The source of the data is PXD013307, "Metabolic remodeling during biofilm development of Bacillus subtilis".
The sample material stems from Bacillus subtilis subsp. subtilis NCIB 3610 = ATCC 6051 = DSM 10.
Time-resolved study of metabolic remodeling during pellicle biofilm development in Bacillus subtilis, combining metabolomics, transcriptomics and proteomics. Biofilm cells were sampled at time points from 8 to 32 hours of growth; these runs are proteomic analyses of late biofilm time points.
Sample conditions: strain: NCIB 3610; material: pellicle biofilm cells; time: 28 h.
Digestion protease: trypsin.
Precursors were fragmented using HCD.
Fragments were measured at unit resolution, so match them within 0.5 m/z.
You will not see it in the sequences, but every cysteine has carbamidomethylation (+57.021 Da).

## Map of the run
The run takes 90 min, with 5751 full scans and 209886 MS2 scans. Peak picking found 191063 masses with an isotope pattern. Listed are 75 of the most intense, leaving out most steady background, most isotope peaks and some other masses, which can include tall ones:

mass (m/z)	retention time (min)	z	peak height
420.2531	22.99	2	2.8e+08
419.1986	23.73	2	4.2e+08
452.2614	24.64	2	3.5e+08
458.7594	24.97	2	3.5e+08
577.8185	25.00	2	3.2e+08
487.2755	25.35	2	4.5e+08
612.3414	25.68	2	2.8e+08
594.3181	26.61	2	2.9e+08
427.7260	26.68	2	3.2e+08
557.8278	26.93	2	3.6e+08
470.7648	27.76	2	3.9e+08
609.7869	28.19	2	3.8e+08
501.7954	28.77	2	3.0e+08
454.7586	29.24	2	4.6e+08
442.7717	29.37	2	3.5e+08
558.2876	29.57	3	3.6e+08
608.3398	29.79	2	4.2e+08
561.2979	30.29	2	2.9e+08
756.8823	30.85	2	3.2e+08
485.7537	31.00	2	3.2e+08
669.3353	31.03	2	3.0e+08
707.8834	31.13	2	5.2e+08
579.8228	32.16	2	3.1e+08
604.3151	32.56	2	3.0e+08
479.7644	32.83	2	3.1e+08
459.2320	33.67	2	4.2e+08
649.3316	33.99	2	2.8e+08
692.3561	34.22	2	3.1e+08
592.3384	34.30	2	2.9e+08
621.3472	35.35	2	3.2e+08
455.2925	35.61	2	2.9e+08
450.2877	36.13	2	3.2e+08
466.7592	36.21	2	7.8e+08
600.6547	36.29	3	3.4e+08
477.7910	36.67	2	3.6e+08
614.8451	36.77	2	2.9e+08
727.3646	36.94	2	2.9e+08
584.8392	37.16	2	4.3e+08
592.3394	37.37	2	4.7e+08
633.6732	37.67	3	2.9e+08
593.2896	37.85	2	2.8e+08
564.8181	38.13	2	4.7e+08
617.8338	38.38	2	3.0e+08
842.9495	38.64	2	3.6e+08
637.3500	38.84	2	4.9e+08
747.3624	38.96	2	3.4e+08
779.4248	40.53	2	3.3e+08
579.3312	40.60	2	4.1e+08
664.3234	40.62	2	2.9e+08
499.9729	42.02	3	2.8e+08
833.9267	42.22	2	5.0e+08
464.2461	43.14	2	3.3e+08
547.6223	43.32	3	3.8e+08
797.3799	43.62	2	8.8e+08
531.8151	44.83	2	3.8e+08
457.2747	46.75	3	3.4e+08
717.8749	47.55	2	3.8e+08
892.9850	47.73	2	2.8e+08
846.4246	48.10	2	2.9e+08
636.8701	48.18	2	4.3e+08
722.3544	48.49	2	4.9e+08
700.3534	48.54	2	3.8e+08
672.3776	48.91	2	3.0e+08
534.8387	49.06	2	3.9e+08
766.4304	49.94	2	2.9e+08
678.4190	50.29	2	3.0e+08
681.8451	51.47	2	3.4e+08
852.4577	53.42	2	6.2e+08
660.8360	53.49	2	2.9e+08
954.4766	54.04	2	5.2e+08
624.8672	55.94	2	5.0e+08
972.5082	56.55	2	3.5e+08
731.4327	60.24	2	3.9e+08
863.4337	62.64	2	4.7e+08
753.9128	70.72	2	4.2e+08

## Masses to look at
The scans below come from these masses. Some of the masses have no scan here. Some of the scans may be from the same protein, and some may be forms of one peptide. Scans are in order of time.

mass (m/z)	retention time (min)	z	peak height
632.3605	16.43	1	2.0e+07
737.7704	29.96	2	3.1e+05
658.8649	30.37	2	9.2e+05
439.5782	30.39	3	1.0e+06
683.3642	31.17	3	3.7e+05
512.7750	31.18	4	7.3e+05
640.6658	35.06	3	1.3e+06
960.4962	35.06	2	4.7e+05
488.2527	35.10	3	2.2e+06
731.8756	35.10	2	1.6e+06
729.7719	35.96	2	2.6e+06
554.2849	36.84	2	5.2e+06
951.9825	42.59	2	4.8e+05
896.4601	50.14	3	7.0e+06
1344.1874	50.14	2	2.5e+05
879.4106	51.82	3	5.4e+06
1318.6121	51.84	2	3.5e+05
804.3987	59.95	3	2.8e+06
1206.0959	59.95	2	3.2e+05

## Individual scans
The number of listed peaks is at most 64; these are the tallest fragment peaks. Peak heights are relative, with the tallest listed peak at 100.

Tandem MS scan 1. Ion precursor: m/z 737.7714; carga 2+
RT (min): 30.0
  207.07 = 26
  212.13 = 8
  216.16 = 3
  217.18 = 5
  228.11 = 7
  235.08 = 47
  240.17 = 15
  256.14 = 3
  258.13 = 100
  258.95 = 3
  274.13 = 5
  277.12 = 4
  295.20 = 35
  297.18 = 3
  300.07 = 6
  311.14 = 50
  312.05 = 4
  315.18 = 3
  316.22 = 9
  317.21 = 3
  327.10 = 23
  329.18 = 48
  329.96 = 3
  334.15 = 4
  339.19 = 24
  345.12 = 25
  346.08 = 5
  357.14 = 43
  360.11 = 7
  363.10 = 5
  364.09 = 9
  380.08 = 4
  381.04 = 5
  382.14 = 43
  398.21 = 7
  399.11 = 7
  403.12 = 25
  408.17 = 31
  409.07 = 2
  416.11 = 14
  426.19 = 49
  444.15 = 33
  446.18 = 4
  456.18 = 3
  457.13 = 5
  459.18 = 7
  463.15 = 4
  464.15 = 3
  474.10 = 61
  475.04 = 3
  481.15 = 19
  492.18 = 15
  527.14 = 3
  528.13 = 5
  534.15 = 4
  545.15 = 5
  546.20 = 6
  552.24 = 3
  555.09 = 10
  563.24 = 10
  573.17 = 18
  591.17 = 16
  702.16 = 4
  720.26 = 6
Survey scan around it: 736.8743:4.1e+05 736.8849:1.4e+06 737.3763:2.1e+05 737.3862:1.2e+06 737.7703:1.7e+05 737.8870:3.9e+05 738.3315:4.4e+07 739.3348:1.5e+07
Marked peaks:
  403.12 b3-H2O
  534.15 y4
Top candidate: ECMDM(+15.99)EEVMER [low]
Protein: Uncharacterized UDP-glucosyltransferase YdhE (ydhE, O05496), if the peptide is right

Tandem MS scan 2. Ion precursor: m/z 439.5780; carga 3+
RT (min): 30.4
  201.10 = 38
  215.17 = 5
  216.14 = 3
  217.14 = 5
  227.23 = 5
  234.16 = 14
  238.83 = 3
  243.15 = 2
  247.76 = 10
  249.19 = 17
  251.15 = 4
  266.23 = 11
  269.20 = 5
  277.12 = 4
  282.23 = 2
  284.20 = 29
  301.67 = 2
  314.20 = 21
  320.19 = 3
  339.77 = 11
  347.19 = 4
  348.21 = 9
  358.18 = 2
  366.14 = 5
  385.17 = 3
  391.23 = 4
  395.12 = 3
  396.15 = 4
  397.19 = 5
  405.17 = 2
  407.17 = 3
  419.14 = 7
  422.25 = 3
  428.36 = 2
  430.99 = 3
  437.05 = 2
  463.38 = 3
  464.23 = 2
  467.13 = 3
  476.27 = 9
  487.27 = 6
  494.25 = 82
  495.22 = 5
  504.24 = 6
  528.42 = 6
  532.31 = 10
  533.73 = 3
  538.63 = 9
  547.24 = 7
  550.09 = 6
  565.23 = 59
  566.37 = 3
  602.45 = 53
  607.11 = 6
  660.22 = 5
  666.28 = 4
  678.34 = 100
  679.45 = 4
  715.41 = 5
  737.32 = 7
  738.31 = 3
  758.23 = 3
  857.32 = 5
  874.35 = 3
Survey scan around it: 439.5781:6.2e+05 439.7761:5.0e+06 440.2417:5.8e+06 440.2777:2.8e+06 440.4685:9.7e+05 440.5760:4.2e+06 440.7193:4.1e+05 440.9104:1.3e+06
Marked peaks:
  494.25 y9^2+
  602.45 y11^2+
  201.10 b2
  234.16 y2
  737.32 y7
  347.19 y3
  666.28 y6
  874.35 y8
  738.31 y7 M+1
Top candidate: LSELHAGYVISK [very high]
Protein: Uncharacterized UDP-glucosyltransferase YdhE (ydhE, O05496)

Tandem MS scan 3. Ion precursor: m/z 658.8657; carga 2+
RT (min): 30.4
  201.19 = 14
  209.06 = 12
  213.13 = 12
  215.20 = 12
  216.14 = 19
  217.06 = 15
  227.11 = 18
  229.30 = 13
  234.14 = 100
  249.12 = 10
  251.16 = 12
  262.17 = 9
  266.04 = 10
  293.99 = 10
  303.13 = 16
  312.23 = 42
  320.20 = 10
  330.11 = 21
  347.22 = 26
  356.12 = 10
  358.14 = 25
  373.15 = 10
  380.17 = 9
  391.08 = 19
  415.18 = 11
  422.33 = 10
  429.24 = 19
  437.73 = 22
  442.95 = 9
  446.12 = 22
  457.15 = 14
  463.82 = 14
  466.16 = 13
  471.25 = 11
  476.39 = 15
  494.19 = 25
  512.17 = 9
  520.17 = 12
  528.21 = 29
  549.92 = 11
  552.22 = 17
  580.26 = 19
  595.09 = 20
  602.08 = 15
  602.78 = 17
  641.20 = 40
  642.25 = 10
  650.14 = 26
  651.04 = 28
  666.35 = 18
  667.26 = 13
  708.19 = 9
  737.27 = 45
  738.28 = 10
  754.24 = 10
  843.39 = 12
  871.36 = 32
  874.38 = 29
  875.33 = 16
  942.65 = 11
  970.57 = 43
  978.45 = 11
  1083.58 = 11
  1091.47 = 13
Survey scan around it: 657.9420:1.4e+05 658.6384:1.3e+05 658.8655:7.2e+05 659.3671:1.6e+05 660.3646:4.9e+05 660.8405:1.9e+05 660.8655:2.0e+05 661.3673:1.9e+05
The same neutral mass as scan 2, at another charge and at about the same time. Shared peaks include scan 2's b2, y2, y3, y6, y7, y8 and y9^2+.
Marked peaks:
  234.14 y2
  737.27 y7
  970.57 b9
  312.23 b3-H2O
  871.36 b8
  874.38 y8
  347.22 y3
  494.19 y9^2+
  446.12 y4
  437.73 y8^2+
  330.11 b3
  580.26 b5
  429.24 y4-NH3
  666.35 y6
  552.22 a5
  875.33 y8 M+1
  201.19 b2
  843.39 a8
  1083.58 b10
  415.18 a4
  738.28 y7 M+1
Top candidate: LSELHAGYVISK [very high]
Protein: Uncharacterized UDP-glucosyltransferase YdhE (ydhE, O05496)

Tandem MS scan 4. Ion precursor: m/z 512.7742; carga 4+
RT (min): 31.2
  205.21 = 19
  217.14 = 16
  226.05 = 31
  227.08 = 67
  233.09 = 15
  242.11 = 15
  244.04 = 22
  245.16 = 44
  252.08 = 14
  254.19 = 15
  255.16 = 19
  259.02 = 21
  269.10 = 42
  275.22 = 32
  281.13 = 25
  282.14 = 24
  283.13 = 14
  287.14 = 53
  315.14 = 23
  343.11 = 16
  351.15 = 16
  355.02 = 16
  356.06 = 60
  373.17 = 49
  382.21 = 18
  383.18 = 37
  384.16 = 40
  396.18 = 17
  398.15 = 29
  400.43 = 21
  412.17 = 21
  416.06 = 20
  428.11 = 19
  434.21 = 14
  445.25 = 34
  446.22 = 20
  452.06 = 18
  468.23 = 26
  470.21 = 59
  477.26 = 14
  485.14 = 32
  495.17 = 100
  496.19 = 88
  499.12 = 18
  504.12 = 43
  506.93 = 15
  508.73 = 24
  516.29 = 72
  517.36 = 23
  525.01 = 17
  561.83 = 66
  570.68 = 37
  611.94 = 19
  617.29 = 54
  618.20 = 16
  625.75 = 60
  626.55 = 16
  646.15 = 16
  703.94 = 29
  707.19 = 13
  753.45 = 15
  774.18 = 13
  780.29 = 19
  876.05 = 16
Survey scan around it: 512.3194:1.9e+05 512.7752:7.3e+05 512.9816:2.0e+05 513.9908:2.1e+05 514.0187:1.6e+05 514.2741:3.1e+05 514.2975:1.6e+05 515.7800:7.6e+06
Marked peaks:
  516.29 y5
  617.29 y6
  570.68 b10^2+
  445.25 y4
  275.22 y2
  703.94 y12^2+
  281.13 b3-H2O
  517.36 y5 M+1
  780.29 y7
  396.18 b4-H2O
  618.20 y6 M+1
  753.45 y13^2+
Top candidate: QAVDEVLRNDQYTAGIKK [high]
Protein: Uncharacterized UDP-glucosyltransferase YdhE (ydhE, O05496)

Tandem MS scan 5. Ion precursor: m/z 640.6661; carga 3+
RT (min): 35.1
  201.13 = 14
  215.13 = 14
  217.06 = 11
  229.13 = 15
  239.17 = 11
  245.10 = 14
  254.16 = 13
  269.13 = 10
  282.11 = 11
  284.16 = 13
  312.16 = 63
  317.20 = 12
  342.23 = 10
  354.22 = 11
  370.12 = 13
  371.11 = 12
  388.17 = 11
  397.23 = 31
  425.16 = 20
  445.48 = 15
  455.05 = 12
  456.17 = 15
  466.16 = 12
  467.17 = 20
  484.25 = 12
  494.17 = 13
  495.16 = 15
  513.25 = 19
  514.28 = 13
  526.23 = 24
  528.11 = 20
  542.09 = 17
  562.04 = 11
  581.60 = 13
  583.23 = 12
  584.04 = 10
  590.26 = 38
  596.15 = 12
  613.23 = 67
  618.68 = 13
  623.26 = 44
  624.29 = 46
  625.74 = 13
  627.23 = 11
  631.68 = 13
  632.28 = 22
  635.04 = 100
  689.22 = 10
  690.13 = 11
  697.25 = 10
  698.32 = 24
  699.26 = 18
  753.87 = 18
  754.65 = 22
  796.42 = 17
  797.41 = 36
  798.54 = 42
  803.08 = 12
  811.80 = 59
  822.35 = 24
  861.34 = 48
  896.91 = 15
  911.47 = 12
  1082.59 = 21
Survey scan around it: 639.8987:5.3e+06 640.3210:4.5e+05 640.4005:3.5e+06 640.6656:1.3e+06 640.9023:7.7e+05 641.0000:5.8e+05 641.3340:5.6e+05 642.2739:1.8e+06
Marked peaks:
  811.80 y14^2+
  861.34 y15^2+
  624.29 b6-H2O
  397.23 b4-NH3
  526.23 b5-NH3
  513.25 b9^2+
  753.87 y13^2+
  456.17 b8^2+
  583.23 y10^2+
  317.20 y3
  911.47 b8
  282.11 b3-NH3
  388.17 y4
Top candidate: QAVDEVLRNDQYTAGIK [very high]
Protein: Uncharacterized UDP-glucosyltransferase YdhE (ydhE, O05496)

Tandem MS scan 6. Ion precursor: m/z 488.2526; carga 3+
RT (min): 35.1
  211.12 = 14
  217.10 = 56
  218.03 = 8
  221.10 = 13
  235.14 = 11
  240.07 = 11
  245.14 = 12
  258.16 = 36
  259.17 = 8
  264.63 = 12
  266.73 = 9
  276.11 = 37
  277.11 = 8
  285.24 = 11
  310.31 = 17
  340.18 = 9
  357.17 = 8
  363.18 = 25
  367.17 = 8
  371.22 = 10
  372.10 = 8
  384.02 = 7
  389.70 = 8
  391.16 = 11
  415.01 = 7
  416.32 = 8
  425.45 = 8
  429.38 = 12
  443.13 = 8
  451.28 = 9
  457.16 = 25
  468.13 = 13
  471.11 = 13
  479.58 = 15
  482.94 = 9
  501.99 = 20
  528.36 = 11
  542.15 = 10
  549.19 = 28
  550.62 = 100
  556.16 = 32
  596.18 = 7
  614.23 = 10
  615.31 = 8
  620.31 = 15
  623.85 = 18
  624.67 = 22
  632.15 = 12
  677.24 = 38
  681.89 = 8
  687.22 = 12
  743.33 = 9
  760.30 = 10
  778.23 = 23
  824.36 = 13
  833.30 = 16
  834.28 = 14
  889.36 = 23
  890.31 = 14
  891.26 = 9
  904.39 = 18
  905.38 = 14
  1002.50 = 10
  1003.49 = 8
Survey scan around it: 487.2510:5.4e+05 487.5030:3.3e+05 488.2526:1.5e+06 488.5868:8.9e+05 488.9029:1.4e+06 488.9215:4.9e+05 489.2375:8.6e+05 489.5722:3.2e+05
Marked peaks:
  550.62 y9^2+
  217.10 b2
  276.11 y2
  258.16 y2-H2O
  556.16 b5-H2O
  889.36 y7
  501.99 y8^2+
  623.85 y10^2+
  890.31 y7 M+1
  632.15 y5
  391.16 y3
  760.30 y6
  1002.50 y8
  1003.49 y8 M+1
  416.32 b7^2+ or y10^3+
  443.13 b4-H2O
Top candidate: TDFPIEQLKDEK [very high]
Protein: Uncharacterized UDP-glucosyltransferase YdhE (ydhE, O05496)

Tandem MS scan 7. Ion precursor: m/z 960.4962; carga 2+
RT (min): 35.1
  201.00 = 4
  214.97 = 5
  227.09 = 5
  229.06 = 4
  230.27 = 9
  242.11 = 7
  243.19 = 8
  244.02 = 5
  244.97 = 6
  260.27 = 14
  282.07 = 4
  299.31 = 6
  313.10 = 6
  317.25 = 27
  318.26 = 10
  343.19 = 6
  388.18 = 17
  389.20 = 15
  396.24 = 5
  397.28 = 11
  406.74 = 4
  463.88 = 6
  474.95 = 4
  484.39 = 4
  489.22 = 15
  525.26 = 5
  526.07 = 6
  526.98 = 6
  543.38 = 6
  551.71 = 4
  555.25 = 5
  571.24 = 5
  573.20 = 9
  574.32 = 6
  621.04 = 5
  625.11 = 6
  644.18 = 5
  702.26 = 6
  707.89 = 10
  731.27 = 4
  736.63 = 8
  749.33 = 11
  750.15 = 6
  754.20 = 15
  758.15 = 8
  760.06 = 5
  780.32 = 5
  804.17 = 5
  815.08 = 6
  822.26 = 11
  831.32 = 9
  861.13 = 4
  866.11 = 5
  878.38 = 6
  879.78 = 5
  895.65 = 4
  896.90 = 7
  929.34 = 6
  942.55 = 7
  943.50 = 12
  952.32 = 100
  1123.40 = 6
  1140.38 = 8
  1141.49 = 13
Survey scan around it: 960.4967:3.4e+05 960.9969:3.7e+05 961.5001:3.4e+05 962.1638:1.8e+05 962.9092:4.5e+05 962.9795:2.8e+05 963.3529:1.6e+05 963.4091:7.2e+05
The same neutral mass as scan 5, at another charge and at about the same time. Shared peaks include that scan's y3, y4 and y13^2+.
Marked peaks:
  952.32 precursor-NH3^2+
  317.25 y3
  388.18 y4
  489.22 y5
  754.20 y13^2+
  260.27 y2
  397.28 b4-NH3
  1140.38 b10
  243.19 y2-NH3
  242.11 y2-H2O
  625.11 b6-NH3
  526.07 b5-NH3
  1123.40 b10-NH3
  396.24 b4-H2O
  780.32 y7
  525.26 b5-H2O
  282.07 b3-NH3
Top candidate: QAVDEVLRNDQYTAGIK [very high]
Protein: Uncharacterized UDP-glucosyltransferase YdhE (ydhE, O05496)

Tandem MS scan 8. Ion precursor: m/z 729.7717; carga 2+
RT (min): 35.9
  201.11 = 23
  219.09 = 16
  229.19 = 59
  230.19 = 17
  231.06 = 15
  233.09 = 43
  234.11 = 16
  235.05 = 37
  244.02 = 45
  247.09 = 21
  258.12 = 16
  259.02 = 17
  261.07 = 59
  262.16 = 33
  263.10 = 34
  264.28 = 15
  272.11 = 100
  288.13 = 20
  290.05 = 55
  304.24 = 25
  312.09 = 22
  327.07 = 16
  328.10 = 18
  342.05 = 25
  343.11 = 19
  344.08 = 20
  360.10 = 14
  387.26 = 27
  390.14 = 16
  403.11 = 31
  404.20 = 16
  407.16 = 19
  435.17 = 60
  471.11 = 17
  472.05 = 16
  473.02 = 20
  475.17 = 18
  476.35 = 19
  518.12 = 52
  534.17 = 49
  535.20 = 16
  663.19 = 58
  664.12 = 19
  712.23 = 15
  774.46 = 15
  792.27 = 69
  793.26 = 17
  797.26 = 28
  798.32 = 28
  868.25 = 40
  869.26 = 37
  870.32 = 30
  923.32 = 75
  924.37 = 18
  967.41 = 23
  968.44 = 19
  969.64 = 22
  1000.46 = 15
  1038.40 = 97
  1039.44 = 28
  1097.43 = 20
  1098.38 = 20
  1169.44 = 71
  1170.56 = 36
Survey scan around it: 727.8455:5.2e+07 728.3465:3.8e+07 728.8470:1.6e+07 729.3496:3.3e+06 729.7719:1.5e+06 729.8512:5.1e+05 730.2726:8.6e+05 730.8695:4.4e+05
Marked peaks:
  272.11 b2-H2O
  1038.40 y8
  923.32 y7
  1169.44 y9
  792.27 y6
  435.17 y3
  663.19 y5
  290.05 b2
  518.12 b4-H2O
  534.17 y4
  1170.56 y9 M+1
  403.11 b3-H2O
  1039.44 y8 M+1
  304.24 y2
  664.12 y5 M+1
  924.37 y7 M+1
  793.26 y6 M+1
  535.20 y4 M+1
Top candidate: ECMDMEEVMER [very high]
Protein: Uncharacterized UDP-glucosyltransferase YdhE (ydhE, O05496)

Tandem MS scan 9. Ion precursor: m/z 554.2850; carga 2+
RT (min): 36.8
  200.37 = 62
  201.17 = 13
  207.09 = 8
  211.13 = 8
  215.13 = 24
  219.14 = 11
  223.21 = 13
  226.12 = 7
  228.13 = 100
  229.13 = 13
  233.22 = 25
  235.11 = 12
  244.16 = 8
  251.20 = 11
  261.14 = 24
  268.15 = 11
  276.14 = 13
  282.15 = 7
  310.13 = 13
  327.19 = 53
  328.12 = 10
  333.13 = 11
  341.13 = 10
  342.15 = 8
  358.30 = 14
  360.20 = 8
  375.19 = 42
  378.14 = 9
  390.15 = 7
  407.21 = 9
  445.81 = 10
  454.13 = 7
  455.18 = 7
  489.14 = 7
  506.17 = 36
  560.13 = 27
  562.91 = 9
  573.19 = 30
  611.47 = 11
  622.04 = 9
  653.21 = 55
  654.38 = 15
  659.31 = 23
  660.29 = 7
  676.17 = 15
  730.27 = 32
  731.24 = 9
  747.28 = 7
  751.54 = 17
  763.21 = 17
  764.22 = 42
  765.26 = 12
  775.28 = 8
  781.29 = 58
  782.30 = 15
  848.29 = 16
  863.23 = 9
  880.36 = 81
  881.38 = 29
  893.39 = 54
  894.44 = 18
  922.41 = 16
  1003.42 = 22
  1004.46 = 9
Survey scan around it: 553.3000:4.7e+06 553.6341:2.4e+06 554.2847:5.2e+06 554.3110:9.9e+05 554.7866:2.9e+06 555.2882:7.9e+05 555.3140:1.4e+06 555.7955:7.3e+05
Marked peaks:
  228.13 b2
  880.36 y7
  781.29 y6
  653.21 y5
  327.19 b3
  375.19 y3
  506.17 y4
  881.38 y7 M+1
  261.14 y2
  782.30 y6 M+1
  654.38 y5 M+1
  310.13 b3-NH3
  211.13 b2-NH3
  455.18 b4
  489.14 y4-NH3
Top candidate: NLVQFMNNK [very high]
Protein: Uncharacterized UDP-glucosyltransferase YdhE (ydhE, O05496)

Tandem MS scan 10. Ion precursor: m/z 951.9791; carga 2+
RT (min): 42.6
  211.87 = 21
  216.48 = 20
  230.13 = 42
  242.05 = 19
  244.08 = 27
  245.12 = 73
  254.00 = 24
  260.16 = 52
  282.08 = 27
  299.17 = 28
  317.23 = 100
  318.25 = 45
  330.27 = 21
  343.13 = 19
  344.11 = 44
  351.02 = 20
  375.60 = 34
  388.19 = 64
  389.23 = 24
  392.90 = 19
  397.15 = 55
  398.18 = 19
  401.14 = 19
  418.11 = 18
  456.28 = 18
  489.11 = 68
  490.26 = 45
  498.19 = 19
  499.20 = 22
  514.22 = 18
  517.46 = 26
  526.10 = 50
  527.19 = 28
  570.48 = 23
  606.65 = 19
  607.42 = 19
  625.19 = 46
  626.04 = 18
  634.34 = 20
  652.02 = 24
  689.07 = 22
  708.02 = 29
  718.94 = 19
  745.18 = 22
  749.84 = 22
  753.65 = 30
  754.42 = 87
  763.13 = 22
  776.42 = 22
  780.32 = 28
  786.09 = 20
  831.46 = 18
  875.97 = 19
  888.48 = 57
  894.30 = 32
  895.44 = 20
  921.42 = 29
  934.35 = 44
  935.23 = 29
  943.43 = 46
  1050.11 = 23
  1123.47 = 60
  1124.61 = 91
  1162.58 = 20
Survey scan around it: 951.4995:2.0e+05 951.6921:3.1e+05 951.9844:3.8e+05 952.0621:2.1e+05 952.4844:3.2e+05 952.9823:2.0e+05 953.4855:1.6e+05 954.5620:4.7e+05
Relative to scan 5, the neutral mass is about 17.03 Da lighter. Shared peaks include that scan's y3 and y4. Moved by the same mass: that scan's b8 to 894.30.
Marked peaks:
  317.23 y3
  489.11 y5
  388.19 y4
  1123.47 b10
  397.15 b4
  260.16 y2
  526.10 b5
  625.19 b6
  894.30 b8
  299.17 y3-H2O
  780.32 y7
  282.08 b3
  389.23 y4 M+1
  254.00 a3
  895.44 y8
  634.34 y6-H2O
  498.19 a5
  242.05 y2-H2O
  398.18 b4 M+1
  626.04 b6 M+1
Top candidate: (-17.03)-QAVDEVLRNDQYTAGIK [very high]
Protein: Uncharacterized UDP-glucosyltransferase YdhE (ydhE, O05496)

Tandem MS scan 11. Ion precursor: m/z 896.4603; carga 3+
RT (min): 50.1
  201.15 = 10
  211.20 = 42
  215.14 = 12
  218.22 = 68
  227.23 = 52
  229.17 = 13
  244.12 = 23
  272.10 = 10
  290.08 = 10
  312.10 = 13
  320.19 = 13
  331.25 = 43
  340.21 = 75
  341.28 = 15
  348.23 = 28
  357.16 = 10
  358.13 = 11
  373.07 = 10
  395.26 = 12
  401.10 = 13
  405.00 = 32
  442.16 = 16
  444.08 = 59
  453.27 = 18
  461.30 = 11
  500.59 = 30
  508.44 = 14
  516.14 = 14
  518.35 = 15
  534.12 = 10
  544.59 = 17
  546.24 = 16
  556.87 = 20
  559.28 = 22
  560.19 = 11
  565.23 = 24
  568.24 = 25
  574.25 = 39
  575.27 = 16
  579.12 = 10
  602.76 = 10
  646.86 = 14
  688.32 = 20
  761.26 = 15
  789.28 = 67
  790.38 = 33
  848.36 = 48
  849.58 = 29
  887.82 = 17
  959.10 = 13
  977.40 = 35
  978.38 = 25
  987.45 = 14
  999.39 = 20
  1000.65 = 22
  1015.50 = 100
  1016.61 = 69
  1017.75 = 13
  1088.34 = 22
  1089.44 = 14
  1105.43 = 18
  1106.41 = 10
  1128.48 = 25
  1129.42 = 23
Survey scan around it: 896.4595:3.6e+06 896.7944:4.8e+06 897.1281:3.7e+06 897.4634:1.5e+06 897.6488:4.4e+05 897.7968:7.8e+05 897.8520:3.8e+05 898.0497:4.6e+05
Marked peaks:
  1015.50 b10
  1016.61 b10 M+1
  218.22 y2
  444.08 y4
  227.23 b2
  848.36 y7
  331.25 y3
  574.25 b5
  977.40 y8
  978.38 y8 M+1
  559.28 y5
  1000.65 b18^2+
  1088.34 y9-NH3
  688.32 y6
  556.87 b11^2+
  1105.43 y9
  575.27 b5 M+1
  1089.44 y9-NH3 M+1
  508.44 b10^2+
  560.19 y5 M+1
  201.15 y2-NH3
  1106.41 y9 M+1
Top candidate: ILPLHPESGAPLELDQECEDLLAK [very high]
Protein: Uncharacterized UDP-glucosyltransferase YdhE (ydhE, O05496)

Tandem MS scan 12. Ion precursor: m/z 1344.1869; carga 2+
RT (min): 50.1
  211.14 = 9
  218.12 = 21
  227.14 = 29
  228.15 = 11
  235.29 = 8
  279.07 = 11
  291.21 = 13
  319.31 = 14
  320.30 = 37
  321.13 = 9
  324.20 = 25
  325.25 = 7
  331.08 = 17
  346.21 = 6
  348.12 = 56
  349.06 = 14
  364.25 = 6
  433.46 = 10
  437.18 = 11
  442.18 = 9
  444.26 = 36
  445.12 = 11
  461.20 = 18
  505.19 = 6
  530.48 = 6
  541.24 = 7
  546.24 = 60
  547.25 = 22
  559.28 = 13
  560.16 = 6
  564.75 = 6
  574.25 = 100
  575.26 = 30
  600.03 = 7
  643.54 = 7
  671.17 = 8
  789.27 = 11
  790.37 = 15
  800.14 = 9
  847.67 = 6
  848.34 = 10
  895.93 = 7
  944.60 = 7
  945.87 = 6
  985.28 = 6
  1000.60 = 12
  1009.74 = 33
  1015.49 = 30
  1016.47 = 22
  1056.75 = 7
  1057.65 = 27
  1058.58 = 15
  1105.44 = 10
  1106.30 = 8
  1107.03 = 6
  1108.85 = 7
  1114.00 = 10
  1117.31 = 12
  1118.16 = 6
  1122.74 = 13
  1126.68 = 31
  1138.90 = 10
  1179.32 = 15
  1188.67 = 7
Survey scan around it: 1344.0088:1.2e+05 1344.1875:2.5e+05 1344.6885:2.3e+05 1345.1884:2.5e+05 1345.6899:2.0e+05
Same neutral mass as scan 11, in a different charge state and at about the same time. Recurring here: that scan's b5, b10, y2, y3, y4, y5, y7 and y9.
Marked peaks:
  574.25 b5
  546.24 a5
  444.26 y4
  575.26 b5 M+1
  1015.49 b10
  227.14 b2
  1057.65 y19^2+
  324.20 b3
  1016.47 b10 M+1
  218.12 y2
  331.08 y3
  559.28 y5
  445.12 y4 M+1
  437.18 b4
  1105.44 y9
  848.34 y7
  1106.30 y9 M+1
  541.24 y5-H2O
  560.16 y5 M+1
Top candidate: ILPLHPESGAPLELDQECEDLLAK [very high]
Protein: Uncharacterized UDP-glucosyltransferase YdhE (ydhE, O05496)

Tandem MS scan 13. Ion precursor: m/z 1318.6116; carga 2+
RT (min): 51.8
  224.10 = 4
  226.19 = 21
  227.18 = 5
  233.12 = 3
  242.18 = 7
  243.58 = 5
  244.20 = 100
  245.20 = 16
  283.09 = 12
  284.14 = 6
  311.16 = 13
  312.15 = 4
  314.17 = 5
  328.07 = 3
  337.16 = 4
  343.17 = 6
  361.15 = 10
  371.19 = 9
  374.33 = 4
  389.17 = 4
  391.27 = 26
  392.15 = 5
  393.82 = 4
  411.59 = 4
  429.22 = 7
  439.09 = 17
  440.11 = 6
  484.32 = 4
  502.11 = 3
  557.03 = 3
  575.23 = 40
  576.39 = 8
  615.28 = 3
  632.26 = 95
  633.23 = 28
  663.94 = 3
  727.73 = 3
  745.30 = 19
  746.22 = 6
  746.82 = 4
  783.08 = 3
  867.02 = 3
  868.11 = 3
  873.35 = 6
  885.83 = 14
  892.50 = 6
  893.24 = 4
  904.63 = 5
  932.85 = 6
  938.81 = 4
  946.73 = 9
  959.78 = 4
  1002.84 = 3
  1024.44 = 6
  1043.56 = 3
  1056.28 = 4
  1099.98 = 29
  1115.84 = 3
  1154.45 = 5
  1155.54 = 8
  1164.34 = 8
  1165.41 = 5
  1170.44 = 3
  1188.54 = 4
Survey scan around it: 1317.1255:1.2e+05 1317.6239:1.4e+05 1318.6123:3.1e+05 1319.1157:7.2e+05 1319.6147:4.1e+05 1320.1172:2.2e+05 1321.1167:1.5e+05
Marked peaks:
  244.20 y2
  632.26 y6
  575.23 y5
  1099.98 y19^2+
  633.23 y6 M+1
  391.27 y3
  226.19 y2-H2O
  745.30 y7
  439.09 b3
  885.83 y15^2+
  311.16 b2
  283.09 a2
  946.73 b15^2+
  576.39 y5 M+1
  440.11 b3 M+1
  746.22 y7 M+1
  892.50 y8
  392.15 y3 M+1
  1170.44 b9
  615.28 y6-NH3
Top candidate: YFQPESDRFGDECLFIGPSFPK [very high]
Protein: Uncharacterized UDP-glucosyltransferase YdhE (ydhE, O05496)

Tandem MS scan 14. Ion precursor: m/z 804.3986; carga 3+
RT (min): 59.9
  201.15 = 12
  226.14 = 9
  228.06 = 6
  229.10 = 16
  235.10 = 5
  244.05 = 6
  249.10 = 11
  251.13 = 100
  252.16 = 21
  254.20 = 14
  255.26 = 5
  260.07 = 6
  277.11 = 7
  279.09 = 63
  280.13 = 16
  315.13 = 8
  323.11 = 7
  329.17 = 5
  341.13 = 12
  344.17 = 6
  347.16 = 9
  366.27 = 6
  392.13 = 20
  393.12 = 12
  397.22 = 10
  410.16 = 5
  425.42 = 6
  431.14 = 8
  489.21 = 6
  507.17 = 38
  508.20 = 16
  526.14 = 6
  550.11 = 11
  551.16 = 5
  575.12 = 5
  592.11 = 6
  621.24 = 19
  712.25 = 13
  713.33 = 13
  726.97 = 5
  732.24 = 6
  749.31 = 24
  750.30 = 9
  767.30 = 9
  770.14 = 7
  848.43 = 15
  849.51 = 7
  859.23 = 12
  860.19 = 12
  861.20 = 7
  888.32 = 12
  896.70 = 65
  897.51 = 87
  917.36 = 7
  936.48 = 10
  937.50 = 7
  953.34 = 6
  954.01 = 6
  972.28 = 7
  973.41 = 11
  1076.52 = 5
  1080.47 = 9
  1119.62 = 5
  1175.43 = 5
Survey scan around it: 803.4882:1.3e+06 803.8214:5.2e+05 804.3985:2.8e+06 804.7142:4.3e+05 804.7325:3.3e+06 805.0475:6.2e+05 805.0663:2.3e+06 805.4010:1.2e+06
Marked peaks:
  251.13 a2
  896.70 y17^2+
  279.09 b2
  507.17 b4
  392.13 b3
  254.20 b4^2+
  712.25 y6
  397.22 y3
  770.14 y14^2+
  260.07 y2
  489.21 b4-H2O
  526.14 y4
  1119.62 y9
  1076.52 b20^2+
Top candidate: DYLDIPGVSSSASFLFGEEHLK [very high]
Protein: Uncharacterized UDP-glucosyltransferase YdhE (ydhE, O05496)

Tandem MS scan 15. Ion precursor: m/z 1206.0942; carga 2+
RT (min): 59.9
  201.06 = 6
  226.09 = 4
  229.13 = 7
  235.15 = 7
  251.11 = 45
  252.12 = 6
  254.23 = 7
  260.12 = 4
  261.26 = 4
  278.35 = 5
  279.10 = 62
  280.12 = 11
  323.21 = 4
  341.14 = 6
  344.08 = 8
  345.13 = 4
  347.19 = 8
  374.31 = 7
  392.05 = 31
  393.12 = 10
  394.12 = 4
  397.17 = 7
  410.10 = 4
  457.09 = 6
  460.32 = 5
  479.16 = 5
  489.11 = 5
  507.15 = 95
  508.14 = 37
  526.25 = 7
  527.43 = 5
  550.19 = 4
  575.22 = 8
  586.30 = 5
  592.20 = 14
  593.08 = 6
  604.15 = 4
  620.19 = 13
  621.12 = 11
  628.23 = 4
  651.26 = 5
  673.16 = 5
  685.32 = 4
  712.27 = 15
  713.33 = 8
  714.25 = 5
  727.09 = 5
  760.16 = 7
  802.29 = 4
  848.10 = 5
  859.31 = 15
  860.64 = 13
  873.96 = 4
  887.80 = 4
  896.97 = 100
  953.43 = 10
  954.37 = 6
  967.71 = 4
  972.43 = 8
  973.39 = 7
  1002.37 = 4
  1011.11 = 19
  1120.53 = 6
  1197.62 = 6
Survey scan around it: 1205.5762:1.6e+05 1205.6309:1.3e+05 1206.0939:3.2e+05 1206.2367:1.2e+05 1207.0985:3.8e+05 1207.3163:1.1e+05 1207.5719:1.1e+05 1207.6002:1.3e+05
The same neutral mass as scan 14, in a different charge state and at about the same time. The peaks in common include scan 14's b2, b3, b4, y2, y3, y4 and y6.
Marked peaks:
  507.15 b4
  279.10 b2
  251.11 a2
  508.14 b4 M+1
  392.05 b3
  712.27 y6
  859.31 y7
  592.20 a5
  620.19 b5
  953.43 y18^2+
  393.12 b3 M+1
  713.33 y6 M+1
  972.43 y8
  526.25 y4
  397.17 y3
  489.11 b4-H2O
  479.16 a4
  260.12 y2
Top candidate: DYLDIPGVSSSASFLFGEEHLK [very high]
Protein: Uncharacterized UDP-glucosyltransferase YdhE (ydhE, O05496)

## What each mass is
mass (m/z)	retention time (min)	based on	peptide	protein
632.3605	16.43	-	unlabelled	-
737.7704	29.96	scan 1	ECMDM(+15.99)EEVMER (uncertain)	ydhE, if the peptide is right
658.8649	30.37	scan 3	LSELHAGYVISK	ydhE
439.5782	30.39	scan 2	LSELHAGYVISK	ydhE
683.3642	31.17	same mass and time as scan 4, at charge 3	QAVDEVLRNDQYTAGIKK	ydhE
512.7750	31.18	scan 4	QAVDEVLRNDQYTAGIKK	ydhE
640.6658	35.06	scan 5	QAVDEVLRNDQYTAGIK	ydhE
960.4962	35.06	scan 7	QAVDEVLRNDQYTAGIK	ydhE
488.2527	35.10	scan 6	TDFPIEQLKDEK	ydhE
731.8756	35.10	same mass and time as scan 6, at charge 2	TDFPIEQLKDEK	ydhE
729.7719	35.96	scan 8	ECMDMEEVMER	ydhE
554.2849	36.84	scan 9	NLVQFMNNK	ydhE
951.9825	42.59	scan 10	(-17.03)-QAVDEVLRNDQYTAGIK	ydhE
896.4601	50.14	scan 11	ILPLHPESGAPLELDQECEDLLAK	ydhE
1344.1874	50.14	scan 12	ILPLHPESGAPLELDQECEDLLAK	ydhE
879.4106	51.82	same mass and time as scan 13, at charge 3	YFQPESDRFGDECLFIGPSFPK	ydhE
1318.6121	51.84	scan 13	YFQPESDRFGDECLFIGPSFPK	ydhE
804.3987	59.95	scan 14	DYLDIPGVSSSASFLFGEEHLK	ydhE
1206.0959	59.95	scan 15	DYLDIPGVSSSASFLFGEEHLK	ydhE

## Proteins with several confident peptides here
- Scans 2, 3, 4, 5, 6, 7, 8, 9, 10, 11, 12, 13, 14 and 15: 9 peptides of Uncharacterized UDP-glucosyltransferase YdhE (ydhE, O05496). These scans cover residues 114-159, 170-178, 189-210, 215-226, 330-341, 351-368 and 375-385 of its 395 residues. Scan 1 may belong here too.